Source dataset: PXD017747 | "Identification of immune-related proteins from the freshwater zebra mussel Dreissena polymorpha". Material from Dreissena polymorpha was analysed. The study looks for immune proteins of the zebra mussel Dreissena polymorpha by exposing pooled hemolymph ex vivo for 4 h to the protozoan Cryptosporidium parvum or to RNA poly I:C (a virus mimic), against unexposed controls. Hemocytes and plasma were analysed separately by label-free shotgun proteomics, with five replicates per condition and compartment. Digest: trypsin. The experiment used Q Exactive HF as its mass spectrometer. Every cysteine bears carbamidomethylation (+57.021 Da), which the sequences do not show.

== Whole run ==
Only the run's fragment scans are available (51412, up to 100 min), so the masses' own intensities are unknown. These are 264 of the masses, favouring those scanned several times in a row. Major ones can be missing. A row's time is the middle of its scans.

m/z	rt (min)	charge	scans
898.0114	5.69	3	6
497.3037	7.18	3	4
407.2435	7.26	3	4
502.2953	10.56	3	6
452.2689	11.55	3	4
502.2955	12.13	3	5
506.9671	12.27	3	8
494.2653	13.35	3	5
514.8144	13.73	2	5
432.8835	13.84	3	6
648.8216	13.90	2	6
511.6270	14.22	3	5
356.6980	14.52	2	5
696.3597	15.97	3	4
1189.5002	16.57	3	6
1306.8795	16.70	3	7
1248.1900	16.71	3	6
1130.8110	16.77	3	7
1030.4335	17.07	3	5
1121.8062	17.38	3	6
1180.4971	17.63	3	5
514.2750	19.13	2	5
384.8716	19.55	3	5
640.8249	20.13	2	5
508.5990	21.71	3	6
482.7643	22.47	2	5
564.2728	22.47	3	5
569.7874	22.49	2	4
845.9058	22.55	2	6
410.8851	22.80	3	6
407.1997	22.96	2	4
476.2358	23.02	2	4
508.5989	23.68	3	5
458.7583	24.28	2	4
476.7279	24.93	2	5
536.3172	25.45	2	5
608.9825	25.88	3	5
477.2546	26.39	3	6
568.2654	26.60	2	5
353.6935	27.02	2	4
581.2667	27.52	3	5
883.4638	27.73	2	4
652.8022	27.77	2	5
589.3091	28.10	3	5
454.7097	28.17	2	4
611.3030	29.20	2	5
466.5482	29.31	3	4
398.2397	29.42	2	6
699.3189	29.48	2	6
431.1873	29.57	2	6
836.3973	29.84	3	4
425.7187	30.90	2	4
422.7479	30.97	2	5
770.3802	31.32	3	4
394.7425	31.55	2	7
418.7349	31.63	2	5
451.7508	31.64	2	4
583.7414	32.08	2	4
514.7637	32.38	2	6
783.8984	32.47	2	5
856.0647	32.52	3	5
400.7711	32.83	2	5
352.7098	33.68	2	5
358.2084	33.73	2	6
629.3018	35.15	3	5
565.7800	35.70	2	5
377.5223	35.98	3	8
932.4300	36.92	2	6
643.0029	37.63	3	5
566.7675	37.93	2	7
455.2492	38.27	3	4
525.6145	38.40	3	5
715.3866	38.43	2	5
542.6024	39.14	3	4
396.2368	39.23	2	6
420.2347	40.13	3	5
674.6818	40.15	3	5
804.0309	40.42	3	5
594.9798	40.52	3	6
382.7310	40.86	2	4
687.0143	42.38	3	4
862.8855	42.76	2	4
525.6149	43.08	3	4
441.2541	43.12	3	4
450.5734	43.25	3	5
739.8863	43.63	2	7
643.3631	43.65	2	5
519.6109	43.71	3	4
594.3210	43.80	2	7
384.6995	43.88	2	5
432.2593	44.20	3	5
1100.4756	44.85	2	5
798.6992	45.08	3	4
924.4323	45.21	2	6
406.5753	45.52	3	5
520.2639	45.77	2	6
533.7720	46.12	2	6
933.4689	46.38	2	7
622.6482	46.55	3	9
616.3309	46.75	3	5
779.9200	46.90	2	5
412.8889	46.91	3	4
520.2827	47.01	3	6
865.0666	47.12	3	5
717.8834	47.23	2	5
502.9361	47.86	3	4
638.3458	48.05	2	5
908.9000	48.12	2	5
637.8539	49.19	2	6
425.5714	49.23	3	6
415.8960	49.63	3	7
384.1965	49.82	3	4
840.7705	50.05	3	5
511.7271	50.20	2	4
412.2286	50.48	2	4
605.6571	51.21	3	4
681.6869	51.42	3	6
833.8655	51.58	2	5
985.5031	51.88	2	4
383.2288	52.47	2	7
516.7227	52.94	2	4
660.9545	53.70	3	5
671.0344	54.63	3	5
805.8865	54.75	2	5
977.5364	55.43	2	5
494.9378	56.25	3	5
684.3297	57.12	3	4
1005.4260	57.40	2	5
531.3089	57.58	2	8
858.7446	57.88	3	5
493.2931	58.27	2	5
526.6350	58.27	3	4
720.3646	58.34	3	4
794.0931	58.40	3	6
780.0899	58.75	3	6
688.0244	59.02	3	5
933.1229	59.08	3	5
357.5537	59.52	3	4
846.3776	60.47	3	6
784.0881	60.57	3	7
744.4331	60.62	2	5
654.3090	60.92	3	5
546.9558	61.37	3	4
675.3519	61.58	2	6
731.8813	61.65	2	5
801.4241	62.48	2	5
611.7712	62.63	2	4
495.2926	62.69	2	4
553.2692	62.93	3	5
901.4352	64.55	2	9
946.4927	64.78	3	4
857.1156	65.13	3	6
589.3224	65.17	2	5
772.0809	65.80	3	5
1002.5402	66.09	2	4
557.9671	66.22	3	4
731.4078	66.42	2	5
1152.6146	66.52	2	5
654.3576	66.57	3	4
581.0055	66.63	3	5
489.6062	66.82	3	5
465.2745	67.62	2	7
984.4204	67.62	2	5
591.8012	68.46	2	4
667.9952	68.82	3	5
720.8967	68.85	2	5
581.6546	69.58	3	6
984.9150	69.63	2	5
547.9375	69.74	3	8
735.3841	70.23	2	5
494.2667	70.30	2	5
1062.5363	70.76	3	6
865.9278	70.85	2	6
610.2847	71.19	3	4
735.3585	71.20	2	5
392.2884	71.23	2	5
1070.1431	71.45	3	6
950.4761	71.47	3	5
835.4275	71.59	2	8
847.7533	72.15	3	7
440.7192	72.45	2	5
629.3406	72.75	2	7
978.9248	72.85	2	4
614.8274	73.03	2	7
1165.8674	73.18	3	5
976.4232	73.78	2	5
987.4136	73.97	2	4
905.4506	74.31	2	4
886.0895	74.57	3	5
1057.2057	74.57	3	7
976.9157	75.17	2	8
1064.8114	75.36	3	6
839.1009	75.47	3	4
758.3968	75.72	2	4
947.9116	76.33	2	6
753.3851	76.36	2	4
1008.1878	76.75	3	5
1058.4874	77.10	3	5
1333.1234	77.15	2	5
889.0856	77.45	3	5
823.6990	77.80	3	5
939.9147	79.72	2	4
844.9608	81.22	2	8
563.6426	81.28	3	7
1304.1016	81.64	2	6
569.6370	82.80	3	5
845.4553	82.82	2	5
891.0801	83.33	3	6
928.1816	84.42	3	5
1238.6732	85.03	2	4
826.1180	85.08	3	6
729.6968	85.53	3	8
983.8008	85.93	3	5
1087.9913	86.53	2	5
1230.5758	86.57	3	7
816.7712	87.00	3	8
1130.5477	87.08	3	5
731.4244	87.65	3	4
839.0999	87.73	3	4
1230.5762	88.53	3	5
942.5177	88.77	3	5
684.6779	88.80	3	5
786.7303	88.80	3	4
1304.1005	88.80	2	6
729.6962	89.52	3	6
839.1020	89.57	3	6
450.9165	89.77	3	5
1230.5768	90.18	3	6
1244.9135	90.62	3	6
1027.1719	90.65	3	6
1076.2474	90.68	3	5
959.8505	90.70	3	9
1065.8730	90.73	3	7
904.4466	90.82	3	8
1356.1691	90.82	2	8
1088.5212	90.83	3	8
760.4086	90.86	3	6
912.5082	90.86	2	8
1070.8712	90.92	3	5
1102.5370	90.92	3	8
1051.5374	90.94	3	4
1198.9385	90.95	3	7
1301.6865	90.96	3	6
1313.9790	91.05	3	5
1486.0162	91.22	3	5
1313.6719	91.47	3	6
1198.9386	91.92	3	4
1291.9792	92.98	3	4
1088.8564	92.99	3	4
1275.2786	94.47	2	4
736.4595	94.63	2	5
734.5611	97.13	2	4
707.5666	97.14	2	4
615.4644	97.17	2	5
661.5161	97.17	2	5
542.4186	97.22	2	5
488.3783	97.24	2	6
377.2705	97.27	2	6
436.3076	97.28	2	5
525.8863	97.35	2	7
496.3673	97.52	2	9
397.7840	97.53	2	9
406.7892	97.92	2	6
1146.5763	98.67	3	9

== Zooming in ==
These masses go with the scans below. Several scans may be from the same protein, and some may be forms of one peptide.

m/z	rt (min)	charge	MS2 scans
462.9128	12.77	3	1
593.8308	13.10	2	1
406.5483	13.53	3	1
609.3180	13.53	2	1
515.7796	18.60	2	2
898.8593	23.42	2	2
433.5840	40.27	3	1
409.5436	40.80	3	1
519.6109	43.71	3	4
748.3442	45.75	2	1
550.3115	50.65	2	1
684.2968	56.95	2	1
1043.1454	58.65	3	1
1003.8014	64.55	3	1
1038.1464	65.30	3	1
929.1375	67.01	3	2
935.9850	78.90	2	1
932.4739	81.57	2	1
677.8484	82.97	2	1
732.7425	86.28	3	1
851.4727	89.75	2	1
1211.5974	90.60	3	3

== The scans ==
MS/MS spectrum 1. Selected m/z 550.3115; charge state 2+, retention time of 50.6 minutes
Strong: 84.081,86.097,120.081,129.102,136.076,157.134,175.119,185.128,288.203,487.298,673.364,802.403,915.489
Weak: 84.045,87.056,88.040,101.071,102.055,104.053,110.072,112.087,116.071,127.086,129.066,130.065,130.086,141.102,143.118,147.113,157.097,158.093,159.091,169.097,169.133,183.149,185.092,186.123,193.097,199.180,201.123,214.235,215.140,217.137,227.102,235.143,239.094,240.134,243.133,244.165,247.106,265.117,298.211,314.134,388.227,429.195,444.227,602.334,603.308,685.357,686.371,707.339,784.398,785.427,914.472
First choice: ALLEADVNVR (very strong)
Annotated peaks: 84.045: imm E-H2O; 86.097: imm L/I; 87.056: imm N; 88.040: imm D; 102.055: imm E; 112.087: imm R-NH3; 157.134: a2; 158.093: y1-NH3; 175.119: y1; 185.128: b2; 215.140: internal LE-CO; 243.133: internal LE; 298.211: b3; 388.227: y3; 429.195: internal LEAD; 487.298: y4; 673.364: y6; 784.398: y7-H2O; 802.403: y7; 915.489: y8

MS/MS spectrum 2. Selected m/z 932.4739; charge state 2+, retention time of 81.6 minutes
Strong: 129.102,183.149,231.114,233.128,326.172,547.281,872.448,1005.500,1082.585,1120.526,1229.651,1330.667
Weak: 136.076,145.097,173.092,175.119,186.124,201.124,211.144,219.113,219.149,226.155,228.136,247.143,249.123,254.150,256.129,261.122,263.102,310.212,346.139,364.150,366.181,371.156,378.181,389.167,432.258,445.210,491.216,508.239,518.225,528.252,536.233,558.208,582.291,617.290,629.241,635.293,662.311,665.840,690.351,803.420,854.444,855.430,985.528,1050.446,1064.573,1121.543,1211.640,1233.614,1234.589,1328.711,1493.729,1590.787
First choice: TATDFVFPLPLDGGAAGSK (very strong)
Annotated peaks: 129.102: y1-H2O; 145.097: a2; 173.092: b2; 183.149: internal PL-CO; 211.144: internal PL; 219.149: internal FV-CO; 247.143: internal FV; 256.129: b3-H2O; 263.102: internal DF; 326.172: internal PLD; 346.139: internal TDF-H2O; 364.150: internal TDF; 371.156: b4-H2O; 389.167: b4; 508.239: a5; 518.225: b5-H2O; 536.233: b5; 547.281: y7; 617.290: b6-H2O; 635.293: b6; 662.311: y8; 854.444: y10-H2O; 855.430: y10-NH3; 872.448: y10; 985.528: y11; 1064.573: y12-H2O; 1082.585: y12; 1211.640: y13-H2O; 1229.651: y13; 1328.711: y14; 1590.787: y16

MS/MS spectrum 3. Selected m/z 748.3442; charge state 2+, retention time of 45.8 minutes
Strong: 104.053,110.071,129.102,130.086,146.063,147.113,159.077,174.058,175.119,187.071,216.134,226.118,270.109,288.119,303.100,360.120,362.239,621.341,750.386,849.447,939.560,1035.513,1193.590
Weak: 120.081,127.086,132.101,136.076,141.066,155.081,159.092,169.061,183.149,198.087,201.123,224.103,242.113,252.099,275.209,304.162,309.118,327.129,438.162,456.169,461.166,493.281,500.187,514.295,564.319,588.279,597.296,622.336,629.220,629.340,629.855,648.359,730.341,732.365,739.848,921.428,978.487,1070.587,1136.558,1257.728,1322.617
First choice: (ac)-MEGTGEVEGAMSKK (very strong)
Annotated peaks: 104.053: imm M; 129.102: y1-H2O; 130.086: y1-NH3; 141.066: internal GT-H2O; 146.063: a1; 147.113: y1; 159.077: internal GT; 169.061: internal EG-H2O; 174.058: b1; 187.071: internal EG; 216.134: internal SK; 270.109: internal EGT-H2O; 275.209: y2; 288.119: internal EGT; 303.100: b2; 360.120: b3; 362.239: y3; 461.166: b4; 493.281: y4; 500.187: b5-H2O; 564.319: y5; 588.279: y12-H2O 2+; 597.296: y12 2+; 621.341: y6; 629.220: b6-H2O; 732.365: y7-H2O; 750.386: y7; 849.447: y8; 978.487: y9; 1035.513: y10; 1136.558: y11; 1193.590: y12; 1322.617: y13

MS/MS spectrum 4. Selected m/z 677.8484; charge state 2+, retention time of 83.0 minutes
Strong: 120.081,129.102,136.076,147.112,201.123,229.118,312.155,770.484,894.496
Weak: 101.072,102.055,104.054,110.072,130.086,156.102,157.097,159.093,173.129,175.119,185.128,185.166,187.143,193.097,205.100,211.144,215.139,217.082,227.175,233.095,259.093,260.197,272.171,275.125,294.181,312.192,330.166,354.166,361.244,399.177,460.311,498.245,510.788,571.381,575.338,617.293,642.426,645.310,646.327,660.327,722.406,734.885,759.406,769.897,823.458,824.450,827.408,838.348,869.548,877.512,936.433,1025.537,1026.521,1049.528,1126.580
First choice: DITMATFDSILK (very strong)
Annotated peaks: 104.054: imm M; 120.081: imm F; 129.102: y1-H2O; 130.086: y1-NH3; 147.112: y1; 187.143: internal IT-CO; 201.123: a2; 205.100: internal TM-CO; 215.139: internal IT; 227.175: internal IL; 229.118: b2; 233.095: internal TM; 260.197: y2; 312.155: b3-H2O; 330.166: b3; 460.311: y4; 575.338: y5; 722.406: y6; 823.458: y7; 894.496: y8; 1025.537: y9; 1126.580: y10

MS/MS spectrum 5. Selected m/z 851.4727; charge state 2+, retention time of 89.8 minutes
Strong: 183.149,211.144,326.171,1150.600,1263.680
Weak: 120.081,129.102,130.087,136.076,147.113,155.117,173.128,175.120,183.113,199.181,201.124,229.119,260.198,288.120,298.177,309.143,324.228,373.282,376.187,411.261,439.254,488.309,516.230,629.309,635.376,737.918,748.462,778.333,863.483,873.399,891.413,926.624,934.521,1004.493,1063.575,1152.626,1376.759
First choice: LDPILSEADLFDLIK (very strong)
Annotated peaks: 120.081: imm F; 129.102: y1-H2O; 130.087: y1-NH3; 147.113: y1; 183.149: internal PI-CO; 201.124: a2; 211.144: internal PI; 229.119: b2; 260.198: y2; 288.120: internal SEA; 298.177: a3; 324.228: internal PIL; 326.171: b3; 373.282: y3; 376.187: internal DLF; 411.261: a4; 439.254: b4; 488.309: y4; 635.376: y5; 748.462: y6; 863.483: y7; 934.521: y8; 1063.575: y9; 1150.600: y10; 1263.680: y11; 1376.759: y12

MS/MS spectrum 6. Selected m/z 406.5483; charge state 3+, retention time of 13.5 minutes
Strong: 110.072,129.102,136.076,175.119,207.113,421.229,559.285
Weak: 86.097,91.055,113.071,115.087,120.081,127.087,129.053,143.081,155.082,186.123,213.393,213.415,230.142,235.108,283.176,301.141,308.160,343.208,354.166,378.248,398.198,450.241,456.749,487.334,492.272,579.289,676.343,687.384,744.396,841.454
First choice: YAAAPGKSEPAR (very strong)
Annotated peaks: 115.087: internal AA-CO; 127.087: internal PG-CO; 136.076: imm Y; 143.081: internal AA; 155.082: internal PG; 175.119: y1; 186.123: internal GK; 207.113: a2; 235.108: b2; 283.176: internal PGK; 343.208: y3; 421.229: y8 2+; 456.749: y9 2+; 492.272: y10 2+; 559.285: y5; 687.384: y6; 744.396: y7; 841.454: y8

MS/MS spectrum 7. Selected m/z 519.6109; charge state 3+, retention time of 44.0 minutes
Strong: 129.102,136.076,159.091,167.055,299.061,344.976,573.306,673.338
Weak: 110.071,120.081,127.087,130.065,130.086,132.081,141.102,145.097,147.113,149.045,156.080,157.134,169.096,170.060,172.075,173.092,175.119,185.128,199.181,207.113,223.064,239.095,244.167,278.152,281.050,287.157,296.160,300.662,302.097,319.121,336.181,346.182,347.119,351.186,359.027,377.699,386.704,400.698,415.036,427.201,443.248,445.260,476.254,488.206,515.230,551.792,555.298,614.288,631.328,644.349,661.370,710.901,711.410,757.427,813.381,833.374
First choice: unknown

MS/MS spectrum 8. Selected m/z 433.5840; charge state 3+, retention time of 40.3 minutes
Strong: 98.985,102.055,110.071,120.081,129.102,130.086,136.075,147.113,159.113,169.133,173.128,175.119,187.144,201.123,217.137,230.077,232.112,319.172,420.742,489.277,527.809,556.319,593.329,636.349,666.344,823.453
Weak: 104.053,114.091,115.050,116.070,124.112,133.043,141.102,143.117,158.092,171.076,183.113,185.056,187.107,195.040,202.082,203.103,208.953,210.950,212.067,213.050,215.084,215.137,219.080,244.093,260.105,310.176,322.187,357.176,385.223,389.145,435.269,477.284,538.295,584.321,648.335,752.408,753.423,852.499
First choice: LMTLAGRPLNGR (very strong)
Annotated peaks: 104.053: imm M; 158.092: y1-NH3; 175.119: y1; 217.137: a2; 385.223: y7 2+; 420.742: b8 2+; 477.284: b9 2+; 527.809: y10 2+; 556.319: y5; 584.321: y11-H2O 2+; 593.329: y11 2+; 752.408: y7-NH3; 823.453: b8-NH3

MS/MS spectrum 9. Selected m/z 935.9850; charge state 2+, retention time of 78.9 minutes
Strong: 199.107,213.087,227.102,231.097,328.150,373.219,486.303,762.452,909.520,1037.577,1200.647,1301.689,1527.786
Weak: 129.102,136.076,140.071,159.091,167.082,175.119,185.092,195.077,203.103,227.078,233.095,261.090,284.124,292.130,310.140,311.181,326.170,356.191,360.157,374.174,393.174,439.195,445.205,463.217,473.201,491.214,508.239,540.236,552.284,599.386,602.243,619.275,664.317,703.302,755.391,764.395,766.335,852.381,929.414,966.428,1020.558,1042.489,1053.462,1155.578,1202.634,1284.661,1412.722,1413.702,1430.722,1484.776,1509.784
First choice: ETIPETYQFYLIPTR (very strong)
Annotated peaks: 136.076: imm Y; 175.119: y1; 199.107: internal PT; 203.103: a2; 213.087: b2-H2O; 227.102: internal PE; 231.097: b2; 292.130: internal YQ; 310.140: internal PET-H2O; 326.170: b3-H2O; 328.150: internal PET; 356.191: y3-NH3; 373.219: y3; 393.174: internal TYQ; 439.195: internal YQF; 486.303: y4; 491.214: internal PETY; 552.284: internal QFYL; 599.386: y5; 619.275: internal PETYQ; 755.391: y12-H2O 2+; 762.452: y6; 764.395: y12 2+; 766.335: internal PETYQF; 909.520: y7; 1020.558: y8-NH3; 1037.577: y8; 1200.647: y9; 1284.661: y10-NH3; 1301.689: y10; 1412.722: y11-H2O; 1413.702: y11-NH3; 1430.722: y11; 1509.784: y12-H2O; 1527.786: y12

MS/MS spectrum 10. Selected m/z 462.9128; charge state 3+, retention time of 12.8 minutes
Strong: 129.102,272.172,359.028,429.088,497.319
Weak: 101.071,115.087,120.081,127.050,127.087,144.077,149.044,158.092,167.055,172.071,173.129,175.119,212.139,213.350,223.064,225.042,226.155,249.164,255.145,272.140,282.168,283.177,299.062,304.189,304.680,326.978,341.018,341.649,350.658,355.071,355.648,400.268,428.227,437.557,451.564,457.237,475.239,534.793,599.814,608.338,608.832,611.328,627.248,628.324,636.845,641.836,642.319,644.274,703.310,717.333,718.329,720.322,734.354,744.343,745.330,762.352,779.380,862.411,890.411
First choice: NGFREGTQPKPR (very strong)
Annotated peaks: 101.071: imm Q; 120.081: imm F; 144.077: a2; 158.092: y1-NH3; 172.071: b2; 175.119: y1; 226.155: internal PK; 249.164: y4 2+; 255.145: y2-NH3; 272.172: y2; 304.680: y5-NH3 2+; 400.268: y3; 457.237: precursor-NH3 3+; 475.239: b4; 497.319: y4; 534.793: y9 2+; 599.814: y10-NH3 2+; 608.338: y10 2+; 628.324: y11-NH3 2+; 636.845: y11 2+; 644.274: b6-NH3; 734.354: a7; 744.343: b7-H2O; 745.330: b7-NH3; 762.352: b7; 862.411: a8; 890.411: b8

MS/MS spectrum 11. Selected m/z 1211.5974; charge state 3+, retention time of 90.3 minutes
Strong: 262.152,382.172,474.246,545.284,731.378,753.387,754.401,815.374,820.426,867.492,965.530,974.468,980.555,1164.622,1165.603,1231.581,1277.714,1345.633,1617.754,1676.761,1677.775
First choice: SNPTLLQLISQN(deam)QEQFISMLNEQGGESVAGGQGR selected as M+1 (very weak); alternatively SNPTLLQLISQNQEQFISMLNEQGGESVAGGQGR selected as M+2 (very weak); alternatively SNPTLLQLISQ(deam)NQEQFISMLNEQGGESVAGGQGR selected as M+1 (very weak); alternatively SNPTLLQLISQNQEQ(deam)FISMLNEQGGESVAGGQGR selected as M+1 (very weak)
Annotated peaks, assuming the first: 382.172: b4-H2O; 474.246: y5; 545.284: y6; 731.378: y8; 754.401: b7; 867.492: b8; 974.468: y11; 1231.581: y13; 1345.633: y14; 1676.761: y17; 1677.775: y17 13C

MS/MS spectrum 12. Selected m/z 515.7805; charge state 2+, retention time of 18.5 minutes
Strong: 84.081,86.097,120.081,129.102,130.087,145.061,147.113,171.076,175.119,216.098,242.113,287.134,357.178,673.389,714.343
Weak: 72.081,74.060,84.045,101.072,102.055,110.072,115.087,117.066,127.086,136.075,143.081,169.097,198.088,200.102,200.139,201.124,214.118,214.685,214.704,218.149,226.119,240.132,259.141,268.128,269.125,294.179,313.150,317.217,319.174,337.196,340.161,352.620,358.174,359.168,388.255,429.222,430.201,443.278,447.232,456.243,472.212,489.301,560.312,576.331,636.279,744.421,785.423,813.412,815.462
First choice: SGAAAPSTAVAK (very strong)
Annotated peaks: 72.081: imm V; 74.060: imm T; 84.081: imm K-NH3; 115.087: internal AA-CO; 117.066: a2; 129.102: y1-H2O; 130.087: y1-NH3; 143.081: internal AA; 145.061: b2; 147.113: y1; 169.097: internal AP; 198.088: b3-H2O; 200.102: internal GAA; 200.139: y2-H2O; 201.124: y2-NH3; 214.118: internal AAA; 216.098: b3; 218.149: y2; 240.132: internal AAP; 259.141: a4; 269.125: b4-H2O; 287.134: b4; 317.217: y3; 337.196: y7 2+; 340.161: b5-H2O; 357.178: internal APST; 358.174: b5; 388.255: y4; 456.243: internal PSTAV; 489.301: y5; 576.331: y6; 673.389: y7; 714.343: b9; 744.421: y8; 813.412: b10; 815.462: y9

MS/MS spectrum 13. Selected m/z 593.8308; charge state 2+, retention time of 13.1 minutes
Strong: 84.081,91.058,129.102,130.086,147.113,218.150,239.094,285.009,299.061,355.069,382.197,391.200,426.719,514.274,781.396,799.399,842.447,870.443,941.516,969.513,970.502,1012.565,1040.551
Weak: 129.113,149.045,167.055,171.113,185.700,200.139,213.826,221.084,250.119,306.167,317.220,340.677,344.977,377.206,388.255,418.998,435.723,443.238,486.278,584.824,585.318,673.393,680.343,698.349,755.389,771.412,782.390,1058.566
Against scan 12, this peptide measures about 156.10 Da heavier. Recurring here: scan 12's y1, y2, y3, y4 and y7. Moved by the same mass: that scan's b4 to 443.238 (b5 here), b5 to 514.274 (b6 here), b9 to 870.443 (b10 here), b10 to 969.513 (b11 here).
First choice: RSGAAAPSTAVAK (very strong)
Annotated peaks: 84.081: imm K-NH3; 129.102: y1-H2O; 129.113: a1; 130.086: y1-NH3; 147.113: y1; 171.113: internal AV; 200.139: y2-H2O; 218.150: y2; 306.167: b7 2+; 317.220: y3; 340.677: b8-H2O 2+; 388.255: y4; 391.200: b9-H2O 2+; 426.719: b10-H2O 2+; 435.723: b10 2+; 443.238: b5; 486.278: a6; 514.274: b6; 584.824: precursor-H2O 2+; 585.318: precursor-NH3 2+; 673.393: y7; 680.343: b8-H2O; 698.349: b8; 771.412: a9; 781.396: b9-H2O; 782.390: b9-NH3; 799.399: b9; 842.447: a10; 870.443: b10; 941.516: a11; 969.513: b11; 1040.551: b12

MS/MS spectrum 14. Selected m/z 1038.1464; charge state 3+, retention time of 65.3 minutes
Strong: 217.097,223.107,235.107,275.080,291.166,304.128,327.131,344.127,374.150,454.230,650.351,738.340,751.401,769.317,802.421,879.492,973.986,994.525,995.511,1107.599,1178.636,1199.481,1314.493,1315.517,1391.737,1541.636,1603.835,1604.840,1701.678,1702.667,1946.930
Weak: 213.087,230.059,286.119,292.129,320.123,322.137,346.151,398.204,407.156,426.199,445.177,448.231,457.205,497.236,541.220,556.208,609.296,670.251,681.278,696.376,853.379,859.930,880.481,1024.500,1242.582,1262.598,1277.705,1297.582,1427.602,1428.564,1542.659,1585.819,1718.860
First choice: FSSYSGSSFNTPMDPDNVAIDKTPVYSGK selected as M+1 (weak); alternatively FSSYSGSSFN(deam)TPMDPDNVAIDKTPVYSGK (very weak)
Annotated peaks, assuming the first: 213.087: internal DP; 217.097: b2-H2O; 235.107: b2; 291.166: y3; 304.128: b3-H2O; 322.137: b3; 327.131: internal PDN; 344.127: internal PMD; 426.199: internal PDNV; 445.177: internal TPMD; 454.230: y4; 497.236: internal PDNVA; 556.208: internal PMDPD; 650.351: y6; 670.251: internal PMDPDN; 696.376: y13 2+; 751.401: y7; 802.421: y15 2+; 859.930: y16 2+; 879.492: y8; 973.986: y18 2+; 994.525: y9; 1024.500: y19 2+; 1107.599: y10; 1178.636: y11; 1277.705: y12; 1391.737: y13; 1585.819: y15-H2O; 1603.835: y15; 1604.840: y15 13C; 1702.667: b16-H2O; 1718.860: y16; 1946.930: y18

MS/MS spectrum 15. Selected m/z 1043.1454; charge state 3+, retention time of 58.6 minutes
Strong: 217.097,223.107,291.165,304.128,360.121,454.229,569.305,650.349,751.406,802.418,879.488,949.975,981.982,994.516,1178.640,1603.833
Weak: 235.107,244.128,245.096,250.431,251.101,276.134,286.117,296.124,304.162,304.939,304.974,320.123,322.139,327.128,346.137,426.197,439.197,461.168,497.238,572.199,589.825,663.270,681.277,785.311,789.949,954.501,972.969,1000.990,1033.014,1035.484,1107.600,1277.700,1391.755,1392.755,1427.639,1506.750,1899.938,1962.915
First choice: FSSYSGSSFNTPM(ox)DPDNVAIDKTPVYSGK (very strong)
Annotated peaks: 217.097: b2-H2O; 223.107: internal SY-CO; 235.107: b2; 244.128: internal DK; 245.096: internal PM(ox); 251.101: internal SY; 291.165: y3; 304.128: b3-H2O; 322.139: b3; 327.128: internal PDN; 360.121: internal PM(ox)D; 426.197: internal PDNV; 454.229: y4; 461.168: internal TPM(ox)D; 497.238: internal PDNVA; 572.199: internal PM(ox)DPD; 589.825: y11 2+; 650.349: y6; 751.406: y7; 785.311: b8-H2O; 802.418: y15 2+; 879.488: y8; 949.975: y18-CH4SO 2+; 972.969: y18-H2O 2+; 981.982: y18 2+; 994.516: y9; 1107.600: y10; 1178.640: y11; 1277.700: y12; 1391.755: y13; 1392.755: y13 13C; 1603.833: y15

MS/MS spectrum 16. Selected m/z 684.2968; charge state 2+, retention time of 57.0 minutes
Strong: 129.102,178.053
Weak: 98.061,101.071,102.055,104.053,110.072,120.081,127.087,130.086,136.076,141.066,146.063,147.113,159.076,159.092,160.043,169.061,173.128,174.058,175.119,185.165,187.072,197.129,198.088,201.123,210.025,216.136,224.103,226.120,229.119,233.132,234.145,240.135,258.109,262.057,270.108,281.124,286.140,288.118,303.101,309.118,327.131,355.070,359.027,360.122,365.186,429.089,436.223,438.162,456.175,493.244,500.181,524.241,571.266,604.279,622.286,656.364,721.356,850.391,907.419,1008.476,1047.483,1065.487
Against scan 3, this peptide measures about 128.09 Da lighter. The peaks in common include scan 3's b1, b2, b3 and y1. Moved by the same mass: that scan's y3 to 234.145 (y2 here), y4 to 365.186 (y3 here), y5 to 436.223 (y4 here), y6 to 493.244 (y5 here), y7 to 622.286 (y6 here).
First choice: (ac)-MEGTGEVEGAMSK (very strong)
Annotated peaks: 102.055: imm E; 104.053: imm M; 129.102: y1-H2O; 130.086: y1-NH3; 146.063: a1; 147.113: y1; 174.058: b1; 216.136: y2-H2O; 234.145: y2; 258.109: internal EGA; 270.108: internal EGT-H2O; 286.140: internal GEV; 288.118: internal EGT; 303.101: b2; 360.122: b3; 365.186: y3; 436.223: y4; 493.244: y5; 500.181: b5-H2O; 524.241: y11-H2O 2+; 604.279: y6-H2O; 622.286: y6; 721.356: y7; 850.391: y8; 907.419: y9; 1008.476: y10; 1047.483: y11-H2O; 1065.487: y11

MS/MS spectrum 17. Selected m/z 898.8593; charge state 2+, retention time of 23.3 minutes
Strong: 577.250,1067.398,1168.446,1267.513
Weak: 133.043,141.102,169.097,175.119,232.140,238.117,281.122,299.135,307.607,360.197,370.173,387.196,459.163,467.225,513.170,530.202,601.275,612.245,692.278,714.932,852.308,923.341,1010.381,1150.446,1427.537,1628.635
First choice: APSNCVTGSACDGCGAGR (very strong)
Annotated peaks: 133.043: imm C(cam); 141.102: a2; 169.097: b2; 175.119: y1; 232.140: y2; 238.117: b3-H2O; 281.122: internal PSN-H2O; 299.135: internal PSN; 360.197: y4; 370.173: b4; 459.163: internal PSNC; 513.170: b5-NH3; 530.202: b5; 577.250: y6; 612.245: b6-NH3; 692.278: y7; 852.308: y8; 923.341: y9; 1010.381: y10; 1067.398: y11; 1150.446: y12-H2O; 1168.446: y12; 1267.513: y13; 1427.537: y14; 1628.635: y16

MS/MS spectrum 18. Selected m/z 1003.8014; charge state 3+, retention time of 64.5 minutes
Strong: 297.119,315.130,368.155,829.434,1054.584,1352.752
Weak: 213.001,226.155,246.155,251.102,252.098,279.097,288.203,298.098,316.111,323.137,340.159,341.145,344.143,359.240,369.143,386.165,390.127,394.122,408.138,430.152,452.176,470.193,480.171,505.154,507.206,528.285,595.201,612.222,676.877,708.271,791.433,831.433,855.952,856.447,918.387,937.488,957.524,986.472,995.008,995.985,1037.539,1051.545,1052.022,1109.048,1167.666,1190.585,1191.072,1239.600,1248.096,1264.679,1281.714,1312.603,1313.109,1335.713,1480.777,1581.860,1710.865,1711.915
First choice: EANAEDYDLDYETQANLPKPCNVIAR (very strong)
Annotated peaks: 226.155: internal PK; 246.155: y2; 251.102: internal DY-CO; 279.097: internal DY; 297.119: b3-H2O; 298.098: b3-NH3; 315.130: b3; 344.143: internal DLD; 359.240: y3; 368.155: b4-H2O; 369.143: b4-NH3; 386.165: b4; 390.127: internal EDY-H2O; 394.122: internal DYD; 408.138: internal EDY; 507.206: internal DYDL; 612.222: b6-H2O; 676.877: y12 2+; 791.433: y14 2+; 829.434: y7; 855.952: y15 2+; 856.447: y15 2+ 13C; 937.488: y16 2+; 957.524: y8; 986.472: y17-NH3 2+; 995.008: y17 2+; 1037.539: y9-NH3; 1051.545: y18 2+; 1054.584: y9; 1109.048: y19 2+; 1167.666: y10; 1190.585: y20 2+; 1239.600: y21-NH3 2+; 1248.096: y21 2+; 1264.679: y11-NH3; 1281.714: y11; 1312.603: y22 2+; 1313.109: y22 2+ 13C; 1335.713: y12-NH3; 1352.752: y12; 1480.777: y13; 1581.860: y14; 1710.865: y15

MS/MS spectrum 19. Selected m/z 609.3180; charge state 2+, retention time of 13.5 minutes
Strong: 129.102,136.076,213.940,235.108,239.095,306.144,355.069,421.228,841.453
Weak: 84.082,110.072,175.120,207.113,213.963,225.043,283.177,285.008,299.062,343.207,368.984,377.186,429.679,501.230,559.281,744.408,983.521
The same neutral mass as scan 6, in a different charge state and at about the same time. The peaks in common include that scan's b2, y1, y3, y5, y7, y8 and y8 2+.
First choice: YAAAPGKSEPAR (very strong)
Annotated peaks: 84.082: imm K-NH3; 136.076: imm Y; 175.120: y1; 207.113: a2; 235.108: b2; 283.177: internal PGK; 306.144: b3; 343.207: y3; 377.186: b4; 421.228: y8 2+; 559.281: y5; 744.408: y7; 841.453: y8; 983.521: y10

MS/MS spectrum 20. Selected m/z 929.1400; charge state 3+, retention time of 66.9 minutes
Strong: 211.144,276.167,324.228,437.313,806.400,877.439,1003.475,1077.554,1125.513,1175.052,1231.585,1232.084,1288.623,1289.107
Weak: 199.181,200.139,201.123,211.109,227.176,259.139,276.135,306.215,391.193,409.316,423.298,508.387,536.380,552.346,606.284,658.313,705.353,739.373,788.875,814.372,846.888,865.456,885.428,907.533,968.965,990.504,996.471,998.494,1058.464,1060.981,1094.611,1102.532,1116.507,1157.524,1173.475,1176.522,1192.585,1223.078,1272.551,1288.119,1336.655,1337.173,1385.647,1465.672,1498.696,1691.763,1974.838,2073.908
First choice: LPLLVEDASRPEGTDDSLATVSQDTR (strong)
Annotated peaks: 199.181: internal LL-CO; 201.123: internal SL; 211.144: b2; 227.176: internal LL; 259.139: y2-NH3; 276.167: y2; 306.215: b3-H2O; 324.228: b3; 391.193: y3; 409.316: a4; 423.298: internal PLLV; 437.313: b4; 508.387: a5; 536.380: b5; 606.284: y5; 705.353: y6; 806.400: y7; 877.439: y8; 1003.475: y19 2+; 1060.981: y20 2+; 1077.554: y10; 1094.611: b10; 1116.507: y21-H2O 2+; 1125.513: y21 2+; 1175.052: y22 2+; 1192.585: y11; 1223.078: y23-NH3 2+; 1231.585: y23 2+; 1232.084: y23 2+ 13C; 1288.119: y24 2+; 1288.623: y24 2+ 13C; 1336.655: y25 2+; 1465.672: y14; 1691.763: y16

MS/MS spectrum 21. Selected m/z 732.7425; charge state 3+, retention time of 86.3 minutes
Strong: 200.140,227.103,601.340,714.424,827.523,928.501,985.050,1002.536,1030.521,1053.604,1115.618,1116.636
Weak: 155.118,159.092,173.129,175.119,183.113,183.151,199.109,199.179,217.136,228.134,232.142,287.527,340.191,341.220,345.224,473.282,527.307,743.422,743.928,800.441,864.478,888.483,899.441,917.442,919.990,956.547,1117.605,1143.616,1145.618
First choice: no peptide assigned

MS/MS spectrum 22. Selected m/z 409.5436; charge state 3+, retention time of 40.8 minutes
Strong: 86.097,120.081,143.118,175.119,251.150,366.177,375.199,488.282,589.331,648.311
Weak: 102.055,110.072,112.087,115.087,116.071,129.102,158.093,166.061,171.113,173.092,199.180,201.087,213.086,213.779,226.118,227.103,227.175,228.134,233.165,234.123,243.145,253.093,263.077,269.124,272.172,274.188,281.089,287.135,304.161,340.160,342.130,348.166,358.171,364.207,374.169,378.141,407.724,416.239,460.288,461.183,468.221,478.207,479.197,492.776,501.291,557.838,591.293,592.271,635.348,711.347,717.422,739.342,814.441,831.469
First choice: IHDPEFLAER (very strong)
Annotated peaks: 86.097: imm L/I; 102.055: imm E; 110.072: imm H; 112.087: imm R-NH3; 120.081: imm F; 158.093: y1-NH3; 173.092: internal AE-CO; 175.119: y1; 201.087: internal AE; 213.086: internal DP; 227.103: internal PE; 251.150: b2; 253.093: internal HD; 287.135: y2-NH3; 304.161: y2; 342.130: internal DPE; 348.166: b3-H2O; 358.171: y3-NH3; 366.177: b3; 374.169: internal PEF; 375.199: y3; 488.282: y4; 592.271: b5; 635.348: y5; 711.347: a6; 739.342: b6
Likely co-fragmented peptide: GIGIGMDR/2 at m/z 409.71, with 171.113: b2; 228.134: b3; 478.207: y4; 591.293: y5; 648.311: y6

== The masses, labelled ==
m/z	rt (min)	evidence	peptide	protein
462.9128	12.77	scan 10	NGFREGTQPKPR	Ribosomal protein L37 (A0A9D3YDS1)
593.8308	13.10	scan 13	RSGAAAPSTAVAK	Ribosomal protein L37 (A0A9D3YDS1)
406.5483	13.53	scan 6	YAAAPGKSEPAR	Ankyrin (A0A9D4RKC4)
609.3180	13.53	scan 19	YAAAPGKSEPAR	Ankyrin (A0A9D4RKC4)
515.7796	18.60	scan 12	SGAAAPSTAVAK	Ribosomal protein L37 (A0A9D3YDS1)
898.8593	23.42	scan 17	APSNCVTGSACDGCGAGR	Uncharacterized protein (A0A9D4BMS3)
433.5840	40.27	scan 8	LMTLAGRPLNGR	Maestro heat-like repeat-containing protein family member 1 (A0A9D4IM11)
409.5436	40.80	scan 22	IHDPEFLAER	Aspartate--tRNA ligase, cytoplasmic (A0A9D3YEV3)
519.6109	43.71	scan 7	no label	-
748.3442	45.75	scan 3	(ac)-MEGTGEVEGAMSKK	Aspartate--tRNA ligase, cytoplasmic (A0A9D3YEV3)
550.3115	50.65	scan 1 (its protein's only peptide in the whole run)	ALLEADVNVR	Signal recognition particle 54 kDa protein (A0A9D4QW16) (rests on one peptide)
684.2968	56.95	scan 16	(ac)-MEGTGEVEGAMSK	Aspartate--tRNA ligase, cytoplasmic (A0A9D3YEV3)
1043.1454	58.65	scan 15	FSSYSGSSFNTPM(ox)DPDNVAIDKTPVYSGK	Ankyrin (A0A9D4RKC4)
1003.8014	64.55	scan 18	EANAEDYDLDYETQANLPKPCNVIAR	Maestro heat-like repeat-containing protein family member 1 (A0A9D4IM11)
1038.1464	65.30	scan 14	FSSYSGSSFNTPMDPDNVAIDKTPVYSGK selected as M+1 (uncertain)	Ankyrin (A0A9D4RKC4)
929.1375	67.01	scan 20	LPLLVEDASRPEGTDDSLATVSQDTR	Aspartate--tRNA ligase, cytoplasmic (A0A9D3YEV3)
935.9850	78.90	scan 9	ETIPETYQFYLIPTR	Uncharacterized protein (A0A9D4HYY8)
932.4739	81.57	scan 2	TATDFVFPLPLDGGAAGSK	Maestro heat-like repeat-containing protein family member 1 (A0A9D4IM11)
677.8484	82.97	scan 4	DITMATFDSILK	Maestro heat-like repeat-containing protein family member 1 (A0A9D4IM11)
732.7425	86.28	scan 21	no label	-
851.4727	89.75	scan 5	LDPILSEADLFDLIK	Maestro heat-like repeat-containing protein family member 1 (A0A9D4IM11)
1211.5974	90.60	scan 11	SNPTLLQLISQN(deam)QEQFISMLNEQGGESVAGGQGR selected as M+1 (only a guess)	UV excision repair protein RAD23 (A0A9D4BJI7), if the peptide is right

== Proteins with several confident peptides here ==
- Scans 2, 4, 5, 8 and 18: 5 peptides of Maestro heat-like repeat-containing protein family member 1 (DPMN_177843, A0A9D4IM11). These scans cover residues 527-564, 858-891 and 925-936 of its 1670 residues.
- Scans 3, 16, 20 and 22: 4 peptides of Aspartate--tRNA ligase, cytoplasmic (DPMN_074193, A0A9D3YEV3). These scans cover residues 1-14, 179-204 and 457-466 of its 526 residues.
- Scans 6, 14, 15 and 19: 2 peptides of Ankyrin (DPMN_032706, A0A9D4RKC4). These scans cover residues 1090-1130 of its 1138 residues.
- Scans 10, 12 and 13: 3 peptides of Ribosomal protein L37 (DPMN_084408, A0A9D3YDS1). These scans cover residues 76-100 of its 100 residues.